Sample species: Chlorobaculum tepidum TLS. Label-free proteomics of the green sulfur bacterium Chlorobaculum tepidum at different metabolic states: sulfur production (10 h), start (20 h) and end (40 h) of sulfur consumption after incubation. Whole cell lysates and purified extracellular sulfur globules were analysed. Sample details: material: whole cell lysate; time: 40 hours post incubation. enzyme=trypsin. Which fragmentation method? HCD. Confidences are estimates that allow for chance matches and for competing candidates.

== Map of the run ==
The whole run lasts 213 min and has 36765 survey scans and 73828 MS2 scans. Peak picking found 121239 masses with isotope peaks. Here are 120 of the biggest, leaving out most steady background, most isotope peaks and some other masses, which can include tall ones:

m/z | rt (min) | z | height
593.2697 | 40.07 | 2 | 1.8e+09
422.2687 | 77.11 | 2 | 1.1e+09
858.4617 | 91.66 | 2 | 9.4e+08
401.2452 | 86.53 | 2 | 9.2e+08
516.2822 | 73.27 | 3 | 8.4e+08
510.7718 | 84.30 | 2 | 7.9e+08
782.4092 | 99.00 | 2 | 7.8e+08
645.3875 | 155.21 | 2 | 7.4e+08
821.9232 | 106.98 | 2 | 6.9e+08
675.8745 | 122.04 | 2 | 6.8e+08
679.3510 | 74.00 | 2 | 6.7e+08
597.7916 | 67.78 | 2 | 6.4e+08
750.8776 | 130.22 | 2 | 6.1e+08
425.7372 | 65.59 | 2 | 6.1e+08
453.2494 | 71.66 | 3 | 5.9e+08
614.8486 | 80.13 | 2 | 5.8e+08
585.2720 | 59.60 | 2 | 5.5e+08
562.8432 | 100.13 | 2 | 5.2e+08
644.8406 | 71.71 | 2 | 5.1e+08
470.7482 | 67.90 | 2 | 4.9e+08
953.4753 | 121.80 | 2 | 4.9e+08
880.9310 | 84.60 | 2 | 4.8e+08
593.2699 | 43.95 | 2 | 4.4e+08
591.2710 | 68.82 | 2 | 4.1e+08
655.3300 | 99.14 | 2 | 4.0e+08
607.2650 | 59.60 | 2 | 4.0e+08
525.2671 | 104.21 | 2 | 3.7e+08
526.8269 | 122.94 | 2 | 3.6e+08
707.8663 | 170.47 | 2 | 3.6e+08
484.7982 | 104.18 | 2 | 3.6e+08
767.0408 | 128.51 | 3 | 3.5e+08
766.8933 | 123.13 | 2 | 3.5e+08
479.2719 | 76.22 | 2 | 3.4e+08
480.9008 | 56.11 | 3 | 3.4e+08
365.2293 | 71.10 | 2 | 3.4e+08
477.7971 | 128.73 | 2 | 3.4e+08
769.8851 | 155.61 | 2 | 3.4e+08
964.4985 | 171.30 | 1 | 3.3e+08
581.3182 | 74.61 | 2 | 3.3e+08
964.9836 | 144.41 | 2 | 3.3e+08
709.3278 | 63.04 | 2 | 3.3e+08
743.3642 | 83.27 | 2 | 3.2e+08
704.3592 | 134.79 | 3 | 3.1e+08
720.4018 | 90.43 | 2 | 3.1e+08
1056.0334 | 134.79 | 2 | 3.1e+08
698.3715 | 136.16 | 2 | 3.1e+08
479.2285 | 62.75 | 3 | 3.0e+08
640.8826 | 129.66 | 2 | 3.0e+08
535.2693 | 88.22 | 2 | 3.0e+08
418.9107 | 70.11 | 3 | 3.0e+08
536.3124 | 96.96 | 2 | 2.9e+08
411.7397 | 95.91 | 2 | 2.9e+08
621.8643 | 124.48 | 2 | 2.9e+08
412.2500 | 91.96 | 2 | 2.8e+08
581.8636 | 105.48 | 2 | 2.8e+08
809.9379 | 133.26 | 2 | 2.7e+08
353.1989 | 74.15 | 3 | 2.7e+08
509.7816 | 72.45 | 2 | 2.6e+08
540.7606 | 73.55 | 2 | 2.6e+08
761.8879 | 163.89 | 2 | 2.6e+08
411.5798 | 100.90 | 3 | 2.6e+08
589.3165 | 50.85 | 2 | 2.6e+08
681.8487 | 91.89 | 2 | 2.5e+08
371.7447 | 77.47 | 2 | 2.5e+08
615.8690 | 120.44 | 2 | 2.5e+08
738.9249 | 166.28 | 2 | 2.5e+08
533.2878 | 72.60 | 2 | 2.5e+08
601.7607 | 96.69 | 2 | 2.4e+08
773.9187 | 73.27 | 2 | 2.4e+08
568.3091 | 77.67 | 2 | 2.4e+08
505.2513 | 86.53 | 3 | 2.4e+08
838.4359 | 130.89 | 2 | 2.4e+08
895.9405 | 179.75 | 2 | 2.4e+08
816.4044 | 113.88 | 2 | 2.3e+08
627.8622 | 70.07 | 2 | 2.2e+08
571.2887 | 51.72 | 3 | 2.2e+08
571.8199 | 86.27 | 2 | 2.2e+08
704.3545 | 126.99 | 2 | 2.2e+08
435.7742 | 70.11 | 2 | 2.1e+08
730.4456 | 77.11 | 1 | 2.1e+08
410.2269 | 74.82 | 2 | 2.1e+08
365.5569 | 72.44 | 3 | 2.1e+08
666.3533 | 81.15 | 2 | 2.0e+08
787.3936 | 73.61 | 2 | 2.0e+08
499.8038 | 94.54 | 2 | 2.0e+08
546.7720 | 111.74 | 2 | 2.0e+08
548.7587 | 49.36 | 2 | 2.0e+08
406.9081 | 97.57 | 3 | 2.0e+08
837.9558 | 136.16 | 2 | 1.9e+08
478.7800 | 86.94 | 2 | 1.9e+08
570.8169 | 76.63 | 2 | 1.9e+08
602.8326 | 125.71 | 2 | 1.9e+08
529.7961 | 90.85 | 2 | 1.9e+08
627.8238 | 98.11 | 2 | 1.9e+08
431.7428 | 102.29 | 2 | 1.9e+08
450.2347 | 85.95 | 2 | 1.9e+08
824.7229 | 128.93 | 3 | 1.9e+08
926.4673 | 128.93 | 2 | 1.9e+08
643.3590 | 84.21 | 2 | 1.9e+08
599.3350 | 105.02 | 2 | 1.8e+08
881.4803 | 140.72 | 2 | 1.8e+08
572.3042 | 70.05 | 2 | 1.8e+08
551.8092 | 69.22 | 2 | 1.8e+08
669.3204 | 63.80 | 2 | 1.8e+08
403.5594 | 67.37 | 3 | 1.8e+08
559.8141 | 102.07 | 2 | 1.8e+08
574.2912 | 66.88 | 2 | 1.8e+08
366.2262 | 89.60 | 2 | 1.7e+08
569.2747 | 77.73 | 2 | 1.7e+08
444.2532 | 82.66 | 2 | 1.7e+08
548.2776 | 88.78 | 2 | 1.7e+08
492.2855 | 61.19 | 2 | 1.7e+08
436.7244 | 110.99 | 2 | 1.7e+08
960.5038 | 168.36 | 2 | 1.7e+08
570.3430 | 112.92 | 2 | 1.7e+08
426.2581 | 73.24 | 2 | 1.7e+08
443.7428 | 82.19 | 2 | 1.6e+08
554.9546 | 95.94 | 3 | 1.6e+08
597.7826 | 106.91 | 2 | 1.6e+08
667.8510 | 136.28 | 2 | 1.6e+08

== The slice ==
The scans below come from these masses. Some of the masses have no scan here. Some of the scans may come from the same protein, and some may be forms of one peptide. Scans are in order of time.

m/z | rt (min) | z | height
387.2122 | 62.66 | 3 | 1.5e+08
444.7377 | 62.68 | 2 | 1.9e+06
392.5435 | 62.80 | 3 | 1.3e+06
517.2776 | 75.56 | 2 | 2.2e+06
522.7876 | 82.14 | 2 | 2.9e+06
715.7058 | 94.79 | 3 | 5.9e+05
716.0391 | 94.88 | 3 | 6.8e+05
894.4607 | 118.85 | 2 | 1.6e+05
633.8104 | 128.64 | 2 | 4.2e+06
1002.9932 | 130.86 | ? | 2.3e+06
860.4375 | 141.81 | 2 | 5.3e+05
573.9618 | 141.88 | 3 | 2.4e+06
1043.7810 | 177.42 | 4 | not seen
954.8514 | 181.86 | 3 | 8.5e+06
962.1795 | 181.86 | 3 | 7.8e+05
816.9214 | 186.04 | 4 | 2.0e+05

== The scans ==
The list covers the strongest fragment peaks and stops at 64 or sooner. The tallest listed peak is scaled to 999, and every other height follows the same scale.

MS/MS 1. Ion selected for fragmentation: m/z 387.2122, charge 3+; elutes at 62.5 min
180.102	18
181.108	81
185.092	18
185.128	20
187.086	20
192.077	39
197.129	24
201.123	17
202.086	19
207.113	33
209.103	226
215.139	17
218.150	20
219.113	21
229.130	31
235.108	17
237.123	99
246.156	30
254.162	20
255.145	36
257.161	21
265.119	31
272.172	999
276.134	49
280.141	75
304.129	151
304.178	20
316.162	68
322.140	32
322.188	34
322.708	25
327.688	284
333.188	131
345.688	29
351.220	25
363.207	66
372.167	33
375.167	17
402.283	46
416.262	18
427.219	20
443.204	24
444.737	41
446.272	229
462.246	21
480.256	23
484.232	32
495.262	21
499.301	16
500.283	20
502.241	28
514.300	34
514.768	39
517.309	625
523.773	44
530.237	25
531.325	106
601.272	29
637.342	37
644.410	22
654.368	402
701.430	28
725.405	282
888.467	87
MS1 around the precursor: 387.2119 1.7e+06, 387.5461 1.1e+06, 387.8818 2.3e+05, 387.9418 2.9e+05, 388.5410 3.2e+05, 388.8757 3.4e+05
Annotation:
246.156,y2 +AR
333.188,y3 +S
446.272,y4 +I
517.309,y5 +A
654.368,y6 +H
327.688,y6^2+
725.405,y7 +A
363.207,y7^2+
888.467,y8 +Y
444.737,y8^2+
495.262,y9^2+ +T
523.773,y10^2+ +G
229.130,y2-17
316.162,y3-17
499.301,y5-18
500.283,y5-17
637.342,y6-17
514.768,y10-18^2+
181.108,AH-28 internal
185.128,AI internal
201.123,IS internal
207.113,YA-28 internal
209.103,AH internal
235.108,YA internal
237.123,TY-28 internal
265.119,TY internal
280.141,AHA internal
304.129,GTY-18 internal
322.140,GTY internal
322.188,HAI internal
372.167,YAH internal
443.204,YAHA internal
Sequences that fit:
#1 IGTYAHAISAR - 0.99
From: Methylthioribose-1-phosphate isomerase (mtnA, Q8KBH1)

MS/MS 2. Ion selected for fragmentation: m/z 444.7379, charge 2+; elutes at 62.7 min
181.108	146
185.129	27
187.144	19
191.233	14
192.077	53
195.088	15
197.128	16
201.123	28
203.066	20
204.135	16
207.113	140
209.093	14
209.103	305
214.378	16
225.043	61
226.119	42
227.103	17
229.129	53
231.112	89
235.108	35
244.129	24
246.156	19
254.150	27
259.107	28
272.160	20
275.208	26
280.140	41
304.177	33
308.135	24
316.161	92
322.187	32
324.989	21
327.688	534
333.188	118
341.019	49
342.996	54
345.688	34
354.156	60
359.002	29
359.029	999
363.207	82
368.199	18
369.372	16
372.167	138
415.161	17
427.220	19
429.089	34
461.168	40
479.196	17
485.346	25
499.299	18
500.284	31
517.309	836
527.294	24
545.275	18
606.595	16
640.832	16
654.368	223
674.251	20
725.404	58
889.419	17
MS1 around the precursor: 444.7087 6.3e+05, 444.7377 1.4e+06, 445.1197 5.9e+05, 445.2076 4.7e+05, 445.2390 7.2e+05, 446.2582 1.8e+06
Relative to scan 1, the neutral mass is about 271.15 Da lighter. The two peak together, so the shorter may have broken off the longer in the ion source. Shared peaks include scan 1's y2, y3, y5, y6, y6^2+, y7 and y7^2+.
Annotation:
246.156,y2 +AR
333.188,y3 +S
517.309,y5 +AI
654.368,y6 +H
327.688,y6^2+
725.404,y7 +A
363.207,y7^2+
235.108,b2 +YA
372.167,b3 +H
229.129,y2-17
316.161,y3-17
499.299,y5-18
500.284,y5-17
354.156,b3-18
207.113,a2
181.108,AH-28 internal
185.129,AI internal
201.123,IS internal
209.103,AH internal
254.150,AIS-18 internal
272.160,AIS internal
280.140,AHA internal
322.187,HAI internal
Sequences that fit:
#1 YAHAISAR - 0.98
From: Methylthioribose-1-phosphate isomerase (mtnA, Q8KBH1)

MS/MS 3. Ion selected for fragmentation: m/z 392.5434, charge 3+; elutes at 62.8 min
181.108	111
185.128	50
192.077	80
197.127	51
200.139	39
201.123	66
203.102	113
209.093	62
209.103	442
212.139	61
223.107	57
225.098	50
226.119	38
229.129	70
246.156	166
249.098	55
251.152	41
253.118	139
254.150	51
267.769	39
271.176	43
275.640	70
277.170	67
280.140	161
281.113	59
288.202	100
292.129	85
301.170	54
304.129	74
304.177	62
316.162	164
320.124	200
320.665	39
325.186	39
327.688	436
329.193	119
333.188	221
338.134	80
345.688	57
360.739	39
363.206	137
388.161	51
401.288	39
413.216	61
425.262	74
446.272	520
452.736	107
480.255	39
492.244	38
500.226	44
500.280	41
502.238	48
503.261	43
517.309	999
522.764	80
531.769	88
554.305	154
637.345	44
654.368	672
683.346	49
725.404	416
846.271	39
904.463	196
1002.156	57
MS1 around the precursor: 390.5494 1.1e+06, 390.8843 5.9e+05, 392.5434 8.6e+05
Annotation: no assignments
Sequences that fit: unknown

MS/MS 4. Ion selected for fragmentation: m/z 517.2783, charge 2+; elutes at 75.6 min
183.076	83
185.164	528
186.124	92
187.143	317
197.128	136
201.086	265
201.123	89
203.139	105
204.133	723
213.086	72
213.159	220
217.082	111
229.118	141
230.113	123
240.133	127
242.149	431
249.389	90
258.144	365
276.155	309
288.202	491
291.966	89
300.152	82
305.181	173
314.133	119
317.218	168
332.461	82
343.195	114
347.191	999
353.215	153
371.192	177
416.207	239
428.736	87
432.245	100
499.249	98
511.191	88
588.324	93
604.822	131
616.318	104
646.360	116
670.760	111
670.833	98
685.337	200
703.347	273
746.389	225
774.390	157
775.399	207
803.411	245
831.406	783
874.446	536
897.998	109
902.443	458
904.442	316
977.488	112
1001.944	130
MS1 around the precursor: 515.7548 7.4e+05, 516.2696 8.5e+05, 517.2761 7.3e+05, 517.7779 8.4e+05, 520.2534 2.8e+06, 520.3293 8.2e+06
Annotation:
203.139,y2 +AI
616.318,b6
703.347,b7 +S
774.390,b8 +A
831.406,b9 +G
416.207,b9^2+
902.443,b10 +A
242.149,y3-18
300.152,b6-17^2+
685.337,b7-18
588.324,a6
746.389,a8
803.411,a9
874.446,a10
230.113,ASA internal
Sequences that fit:
#1 FRSPGASAGAI - 0.60
From: Dihydrofolate synthase/folylpolyglutamate synthase (folC, Q8KFQ9), if the peptide is right

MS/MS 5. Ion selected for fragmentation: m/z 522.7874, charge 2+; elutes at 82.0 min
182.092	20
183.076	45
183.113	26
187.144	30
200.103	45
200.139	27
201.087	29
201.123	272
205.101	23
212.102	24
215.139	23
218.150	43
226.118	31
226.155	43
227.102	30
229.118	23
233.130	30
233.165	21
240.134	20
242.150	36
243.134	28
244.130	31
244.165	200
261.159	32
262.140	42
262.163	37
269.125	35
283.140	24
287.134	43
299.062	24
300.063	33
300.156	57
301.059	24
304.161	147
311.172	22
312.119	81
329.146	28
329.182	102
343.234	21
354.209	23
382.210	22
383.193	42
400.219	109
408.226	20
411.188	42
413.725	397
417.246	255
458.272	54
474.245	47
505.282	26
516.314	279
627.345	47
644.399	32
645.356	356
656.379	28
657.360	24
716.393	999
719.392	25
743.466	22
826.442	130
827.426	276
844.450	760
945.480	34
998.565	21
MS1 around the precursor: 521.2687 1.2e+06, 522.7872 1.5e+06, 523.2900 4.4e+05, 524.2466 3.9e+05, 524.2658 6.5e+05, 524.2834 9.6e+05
Annotation:
304.161,y2 +ER
417.246,y3 +L
516.314,y4 +V
645.356,y5 +E
716.393,y6 +A
844.450,y7 +Q
201.123,b2 +SL
329.182,b3 +Q
400.219,b4 +A
287.134,y2-17
627.345,y5-18
826.442,y7-18
827.426,y7-17
413.725,y7-18^2+
183.113,b2-18
311.172,b3-18
382.210,b4-18
383.193,b4-17
183.076,AE-18 internal
200.103,QA internal
201.087,AE internal
215.139,LE-28 internal
229.118,EV internal
242.150,LQ internal
243.134,LE internal
300.156,AEV internal
329.146,QAE internal
Sequences that fit:
#1 SLQAEVLER - 0.99
From: Dihydrofolate synthase/folylpolyglutamate synthase (folC, Q8KFQ9)

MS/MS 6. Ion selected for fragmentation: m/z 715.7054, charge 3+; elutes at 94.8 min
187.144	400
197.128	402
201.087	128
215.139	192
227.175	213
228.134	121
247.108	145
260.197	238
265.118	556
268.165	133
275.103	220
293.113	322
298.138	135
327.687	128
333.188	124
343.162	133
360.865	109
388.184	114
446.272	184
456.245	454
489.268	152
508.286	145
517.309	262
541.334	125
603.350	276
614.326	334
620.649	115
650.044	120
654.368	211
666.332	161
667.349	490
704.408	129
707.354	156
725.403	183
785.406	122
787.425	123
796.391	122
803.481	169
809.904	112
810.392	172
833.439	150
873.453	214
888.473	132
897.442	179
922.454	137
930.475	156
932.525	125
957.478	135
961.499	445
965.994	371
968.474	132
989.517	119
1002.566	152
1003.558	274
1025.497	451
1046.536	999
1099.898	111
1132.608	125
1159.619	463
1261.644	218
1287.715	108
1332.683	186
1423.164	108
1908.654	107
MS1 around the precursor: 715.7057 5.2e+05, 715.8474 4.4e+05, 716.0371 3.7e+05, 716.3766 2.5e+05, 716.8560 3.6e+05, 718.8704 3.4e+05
Relative to scan 1, this peptide measures about 985.48 Da heavier. The peaks in common include that scan's y3, y4, y5, y6, y6^2+, y7 and y8.
Annotation:
333.188,y3 +SAR
446.272,y4 +I
517.309,y5 +A
654.368,y6 +H
327.687,y6^2+
725.403,y7 +A
888.473,y8 +Y
989.517,y9 +T
1046.536,y10 +G
1159.619,y11 +I
1287.715,y12 +K
787.425,y15^2+ +TAN
873.453,y17^2+ +GD
930.475,y18^2+ +N
620.649,y18^3+
965.994,y19^2+ +A
215.139,b2 +IT
957.478,y19-17^2+
197.128,b2-18
268.165,b3-18
968.474,b10-18
187.144,a2
Sequences that fit:
#1 ITANGDTANKIGTYAHAISAR - 0.99
From: Methylthioribose-1-phosphate isomerase (mtnA, Q8KBH1)

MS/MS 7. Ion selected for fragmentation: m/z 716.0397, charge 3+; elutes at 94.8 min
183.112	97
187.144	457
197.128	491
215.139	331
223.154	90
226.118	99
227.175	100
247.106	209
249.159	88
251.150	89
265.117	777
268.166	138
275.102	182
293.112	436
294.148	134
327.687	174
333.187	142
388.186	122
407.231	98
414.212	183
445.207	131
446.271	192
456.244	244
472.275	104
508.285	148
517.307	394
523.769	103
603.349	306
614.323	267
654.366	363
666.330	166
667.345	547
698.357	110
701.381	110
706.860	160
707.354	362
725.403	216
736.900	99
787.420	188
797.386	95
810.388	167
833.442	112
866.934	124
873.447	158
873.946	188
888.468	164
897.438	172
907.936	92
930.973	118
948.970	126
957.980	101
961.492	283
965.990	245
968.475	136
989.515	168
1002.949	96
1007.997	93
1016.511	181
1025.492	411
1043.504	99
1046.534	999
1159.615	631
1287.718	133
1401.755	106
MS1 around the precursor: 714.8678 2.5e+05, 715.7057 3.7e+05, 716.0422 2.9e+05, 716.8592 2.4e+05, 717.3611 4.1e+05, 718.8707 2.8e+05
Annotation:
333.187,y3 +SAR
446.271,y4 +I
517.307,y5 +A
654.366,y6 +H
327.687,y6^2+
725.403,y7 +A
888.468,y8 +Y
989.515,y9 +T
1046.534,y10 +G
523.769,y10^2+
1159.615,y11 +I
1287.718,y12 +K
1401.755,y13 +N
701.381,y13^2+
736.900,y14^2+ +A
787.420,y15^2+ +T
873.447,y17^2+ +GD
965.990,y19^2+ +AN
1016.511,y20^2+ +T
215.139,b2 +IT
1007.997,y20-17^2+
197.128,b2-18
268.166,b3-18
968.475,b10-18
187.144,a2
247.106,TY-18 internal
265.117,TY internal
873.946,y17^2+ 13C
Sequences that fit:
#1 ITANGDTANKIGTYAHAISAR picked at isotope +1 - 0.99
From: Methylthioribose-1-phosphate isomerase (mtnA, Q8KBH1)

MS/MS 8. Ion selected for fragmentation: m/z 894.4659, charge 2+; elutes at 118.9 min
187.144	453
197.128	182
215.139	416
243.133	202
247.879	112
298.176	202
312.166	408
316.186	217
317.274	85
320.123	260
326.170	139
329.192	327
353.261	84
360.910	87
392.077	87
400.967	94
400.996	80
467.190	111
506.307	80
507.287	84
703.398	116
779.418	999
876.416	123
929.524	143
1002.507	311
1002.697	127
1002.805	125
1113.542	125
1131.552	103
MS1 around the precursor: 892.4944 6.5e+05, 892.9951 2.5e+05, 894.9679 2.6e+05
Annotation: no assignments
Sequences that fit: not identified

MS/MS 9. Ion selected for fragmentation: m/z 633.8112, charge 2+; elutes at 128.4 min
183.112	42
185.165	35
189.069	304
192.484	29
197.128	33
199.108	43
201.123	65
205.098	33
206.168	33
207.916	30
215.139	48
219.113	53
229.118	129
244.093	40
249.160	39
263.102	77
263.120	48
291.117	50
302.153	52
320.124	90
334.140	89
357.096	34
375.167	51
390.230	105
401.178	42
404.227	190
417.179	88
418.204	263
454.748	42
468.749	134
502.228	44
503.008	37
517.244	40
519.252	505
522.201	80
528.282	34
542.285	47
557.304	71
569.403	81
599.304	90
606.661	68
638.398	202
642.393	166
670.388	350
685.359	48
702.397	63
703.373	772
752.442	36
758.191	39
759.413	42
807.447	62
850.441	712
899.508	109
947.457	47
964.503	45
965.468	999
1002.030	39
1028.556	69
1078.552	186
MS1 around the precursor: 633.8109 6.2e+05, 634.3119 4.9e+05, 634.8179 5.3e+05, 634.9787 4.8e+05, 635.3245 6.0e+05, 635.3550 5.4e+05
Annotation:
418.204,y4
519.252,y5 +T
703.373,y7 +AI
850.441,y8 +F
965.468,y9 +D
1078.552,y10 +I
189.069,b2 +GM
302.153,b3 +I
417.179,b4 +D
401.178,y4-17
502.228,y5-17
685.359,y7-18
947.457,y9-18
197.128,IT-18 internal
201.123,ID-28 internal
215.139,IT internal
219.113,FA internal
229.118,ID internal
244.093,GAD internal
263.102,DF internal
334.140,DFA internal
Sequences that fit:
#1 GMIDFAITGADR - 0.99
From: Methylthioribose-1-phosphate isomerase (mtnA, Q8KBH1)

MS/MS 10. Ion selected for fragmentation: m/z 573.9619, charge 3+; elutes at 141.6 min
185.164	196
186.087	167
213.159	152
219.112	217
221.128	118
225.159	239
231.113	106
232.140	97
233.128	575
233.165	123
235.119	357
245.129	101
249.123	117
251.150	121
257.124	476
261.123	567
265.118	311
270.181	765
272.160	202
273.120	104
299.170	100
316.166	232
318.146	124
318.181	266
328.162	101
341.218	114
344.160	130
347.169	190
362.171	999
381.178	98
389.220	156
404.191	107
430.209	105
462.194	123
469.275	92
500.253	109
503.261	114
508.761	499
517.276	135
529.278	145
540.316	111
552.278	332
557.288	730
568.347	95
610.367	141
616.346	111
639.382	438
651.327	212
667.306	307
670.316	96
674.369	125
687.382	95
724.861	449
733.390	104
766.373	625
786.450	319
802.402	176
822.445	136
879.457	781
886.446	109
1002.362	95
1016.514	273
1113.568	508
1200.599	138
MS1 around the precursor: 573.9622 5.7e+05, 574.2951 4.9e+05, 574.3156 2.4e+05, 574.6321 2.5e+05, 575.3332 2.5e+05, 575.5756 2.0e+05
Annotation:
552.278,y4
667.306,y5 +D
766.373,y6 +V
879.457,y7 +L
1016.514,y8 +H
508.761,y8^2+
1113.568,y9 +P
557.288,y9^2+
1200.599,y10 +S
651.327,y11^2+ +T
724.861,y12^2+ +F
272.160,b3 +TGL
500.253,y8-17^2+
318.181,GLF internal
362.171,VDF internal
Sequences that fit:
#1 TGLFTSPHLVDFTER - 0.99
From: Dihydrofolate synthase/folylpolyglutamate synthase (folC, Q8KFQ9)

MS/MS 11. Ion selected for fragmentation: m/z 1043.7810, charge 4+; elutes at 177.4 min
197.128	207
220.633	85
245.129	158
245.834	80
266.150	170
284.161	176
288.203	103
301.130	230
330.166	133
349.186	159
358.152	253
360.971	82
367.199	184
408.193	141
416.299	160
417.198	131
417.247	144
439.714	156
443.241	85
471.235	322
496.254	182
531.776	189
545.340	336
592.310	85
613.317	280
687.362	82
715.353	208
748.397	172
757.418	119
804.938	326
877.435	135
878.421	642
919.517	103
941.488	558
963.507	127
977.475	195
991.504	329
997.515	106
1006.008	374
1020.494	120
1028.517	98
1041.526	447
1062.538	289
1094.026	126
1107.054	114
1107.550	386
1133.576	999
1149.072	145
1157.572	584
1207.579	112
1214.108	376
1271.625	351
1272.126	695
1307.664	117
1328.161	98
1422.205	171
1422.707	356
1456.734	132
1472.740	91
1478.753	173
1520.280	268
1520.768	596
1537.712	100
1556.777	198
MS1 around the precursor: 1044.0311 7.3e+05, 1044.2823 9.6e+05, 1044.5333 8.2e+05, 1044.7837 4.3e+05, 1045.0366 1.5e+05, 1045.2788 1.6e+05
Annotation:
416.299,y3 +LRK
545.340,y4 +E
757.418,y6 +PD
748.397,y12^2+
804.938,y13^2+ +I
941.488,y16^2+ +GSE
1006.008,y17^2+ +E
1041.526,y18^2+ +A
1107.054,y19^2+ +M
1157.572,y20^2+ +T
1214.108,y21^2+ +I
1271.625,y22^2+ +D
1328.161,y23^2+ +I
1422.205,y25^2+ +ST
1520.280,y27^2+ +PV
301.130,b2 +YH
358.152,b3 +G
471.235,b4 +L
715.353,b6 +PF
878.421,b7 +Y
439.714,b7^2+
991.504,b8 +I
496.254,b8^2+
1062.538,b9 +A
531.776,b9^2+
1133.576,b10 +A
1478.753,y12-17
443.241,a4
687.362,a6
963.507,a8
197.128,PV internal
245.129,PF internal
266.150,PVS-18 internal
284.161,PVS internal
330.166,TID internal
408.193,PFY internal
417.198,STID internal
592.310,PFYIA internal
613.317,PVSTID internal
1272.126,y22^2+ 13C
1422.707,y25^2+ 13C
Sequences that fit:
#1 YHGLPFYIAAPVSTIDITMAEGSEIPIEERNPDELRK - 0.99
From: Methylthioribose-1-phosphate isomerase (mtnA, Q8KBH1)

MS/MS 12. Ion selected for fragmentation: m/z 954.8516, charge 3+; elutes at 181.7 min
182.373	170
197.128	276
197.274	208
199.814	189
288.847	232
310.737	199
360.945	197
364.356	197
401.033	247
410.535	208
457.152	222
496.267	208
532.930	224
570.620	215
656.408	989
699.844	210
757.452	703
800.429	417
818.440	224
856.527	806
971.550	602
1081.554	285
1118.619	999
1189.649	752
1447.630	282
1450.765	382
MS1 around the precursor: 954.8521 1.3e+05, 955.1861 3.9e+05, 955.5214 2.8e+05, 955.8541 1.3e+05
Annotation:
656.408,y6
757.452,y7 +T
856.527,y8 +V
971.550,y9 +D
1118.619,y10 +F
1189.649,y11 +A
1450.765,y13 +NF
818.440,b8
800.429,b8-18
197.128,PV internal
Sequences that fit:
#1 IFGTQVATPTTPVVNFAFDVTPGTLIR - 0.90
From: Methylthioribose-1-phosphate isomerase (mtnA, Q8KBH1)

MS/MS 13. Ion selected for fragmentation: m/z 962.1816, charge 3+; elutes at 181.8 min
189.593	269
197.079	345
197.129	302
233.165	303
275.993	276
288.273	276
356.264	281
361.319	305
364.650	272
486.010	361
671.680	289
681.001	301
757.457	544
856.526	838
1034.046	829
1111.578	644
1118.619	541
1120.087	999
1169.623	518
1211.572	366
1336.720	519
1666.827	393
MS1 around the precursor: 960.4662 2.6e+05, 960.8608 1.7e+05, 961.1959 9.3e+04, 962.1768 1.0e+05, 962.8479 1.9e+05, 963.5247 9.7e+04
Annotation: no assignments
Sequences that fit: none found

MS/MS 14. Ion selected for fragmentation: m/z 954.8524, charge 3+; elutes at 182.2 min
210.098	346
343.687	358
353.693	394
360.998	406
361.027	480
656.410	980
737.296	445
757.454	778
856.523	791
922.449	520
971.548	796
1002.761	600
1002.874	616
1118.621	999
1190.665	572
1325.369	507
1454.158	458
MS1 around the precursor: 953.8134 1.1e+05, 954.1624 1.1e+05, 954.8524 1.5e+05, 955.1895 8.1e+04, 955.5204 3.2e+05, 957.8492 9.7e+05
Same precursor as scan 12. The peaks in common include that scan's y6, y7, y8, y9 and y10.
Annotation:
656.410,y6
757.454,y7 +T
856.523,y8 +V
971.548,y9 +D
1118.621,y10 +F
Sequences that fit:
#1 IFGTQVATPTTPVVNFAFDVTPGTLIR - 0.60
From: Methylthioribose-1-phosphate isomerase (mtnA, Q8KBH1), if the peptide is right

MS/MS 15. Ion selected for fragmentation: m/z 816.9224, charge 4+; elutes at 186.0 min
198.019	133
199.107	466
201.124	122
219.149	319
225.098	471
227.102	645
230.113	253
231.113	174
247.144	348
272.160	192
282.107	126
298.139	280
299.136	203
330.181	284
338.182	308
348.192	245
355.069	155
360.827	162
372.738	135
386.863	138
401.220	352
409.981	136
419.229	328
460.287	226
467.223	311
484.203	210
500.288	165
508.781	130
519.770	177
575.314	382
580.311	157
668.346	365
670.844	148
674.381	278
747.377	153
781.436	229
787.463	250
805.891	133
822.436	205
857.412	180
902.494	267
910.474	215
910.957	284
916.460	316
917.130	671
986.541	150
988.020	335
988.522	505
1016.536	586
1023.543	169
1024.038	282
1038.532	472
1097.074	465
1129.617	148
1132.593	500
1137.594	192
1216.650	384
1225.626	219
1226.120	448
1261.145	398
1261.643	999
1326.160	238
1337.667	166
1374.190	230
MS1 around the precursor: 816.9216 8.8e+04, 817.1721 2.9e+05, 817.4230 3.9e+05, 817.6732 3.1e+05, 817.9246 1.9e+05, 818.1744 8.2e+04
Annotation:
668.346,y5
781.436,y6 +L
910.474,y7 +E
1038.532,y9 +GA
519.770,y9^2+
1137.594,y10 +V
988.020,y18^2+
1023.543,y19^2+ +A
1097.074,y20^2+ +F
1132.593,y21^2+ +A
1225.626,y23^2+ +GE
1261.145,y24^2+ +A
1374.190,y26^2+ +PE
916.460,y26^3+
247.144,b2 +VF
348.192,b3 +T
419.229,b4 +A
330.181,b3-18
401.220,b4-18
500.288,b5-18
219.149,a2
272.160,TAV internal
298.139,PEA internal
484.203,PEAGE internal
988.522,y18^2+ 13C
1024.038,y19^2+ 13C
1226.120,y23^2+ 13C
1261.643,y24^2+ 13C
Sequences that fit:
#1 VFTAVPEAGEAFAPIREAAEAVGAELHQVER - 0.99
From: Dihydrofolate synthase/folylpolyglutamate synthase (folC, Q8KFQ9)

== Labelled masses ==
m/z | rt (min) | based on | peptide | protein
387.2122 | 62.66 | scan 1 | IGTYAHAISAR | mtnA
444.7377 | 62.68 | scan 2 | YAHAISAR | mtnA
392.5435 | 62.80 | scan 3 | unknown | -
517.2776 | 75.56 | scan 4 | FRSPGASAGAI (uncertain) | folC, if the peptide is right
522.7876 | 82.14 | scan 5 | SLQAEVLER | folC
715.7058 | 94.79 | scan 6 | ITANGDTANKIGTYAHAISAR | mtnA
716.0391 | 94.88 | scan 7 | ITANGDTANKIGTYAHAISAR picked at isotope +1 | mtnA
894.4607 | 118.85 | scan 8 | unknown | -
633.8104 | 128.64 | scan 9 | GMIDFAITGADR | mtnA
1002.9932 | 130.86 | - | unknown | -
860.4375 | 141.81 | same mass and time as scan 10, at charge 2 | TGLFTSPHLVDFTER | folC
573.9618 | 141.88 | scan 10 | TGLFTSPHLVDFTER | folC
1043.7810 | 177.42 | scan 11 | YHGLPFYIAAPVSTIDITMAEGSEIPIEERNPDELRK | mtnA
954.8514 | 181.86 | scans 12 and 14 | IFGTQVATPTTPVVNFAFDVTPGTLIR | mtnA
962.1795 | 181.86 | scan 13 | unknown | -
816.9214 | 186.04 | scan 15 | VFTAVPEAGEAFAPIREAAEAVGAELHQVER | folC

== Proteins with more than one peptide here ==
- Scans 1, 2, 6, 7, 9, 11 and 12: 6 peptides of Methylthioribose-1-phosphate isomerase (mtnA, Q8KBH1). These scans cover residues 235-331 of its 354 residues. Scan 14 may belong here too.
- Scans 5, 10 and 15: 3 peptides of Dihydrofolate synthase/folylpolyglutamate synthase (folC, Q8KFQ9). These scans cover residues 27-41, 146-176 and 323-331 of its 392 residues. Scan 4 may belong here too.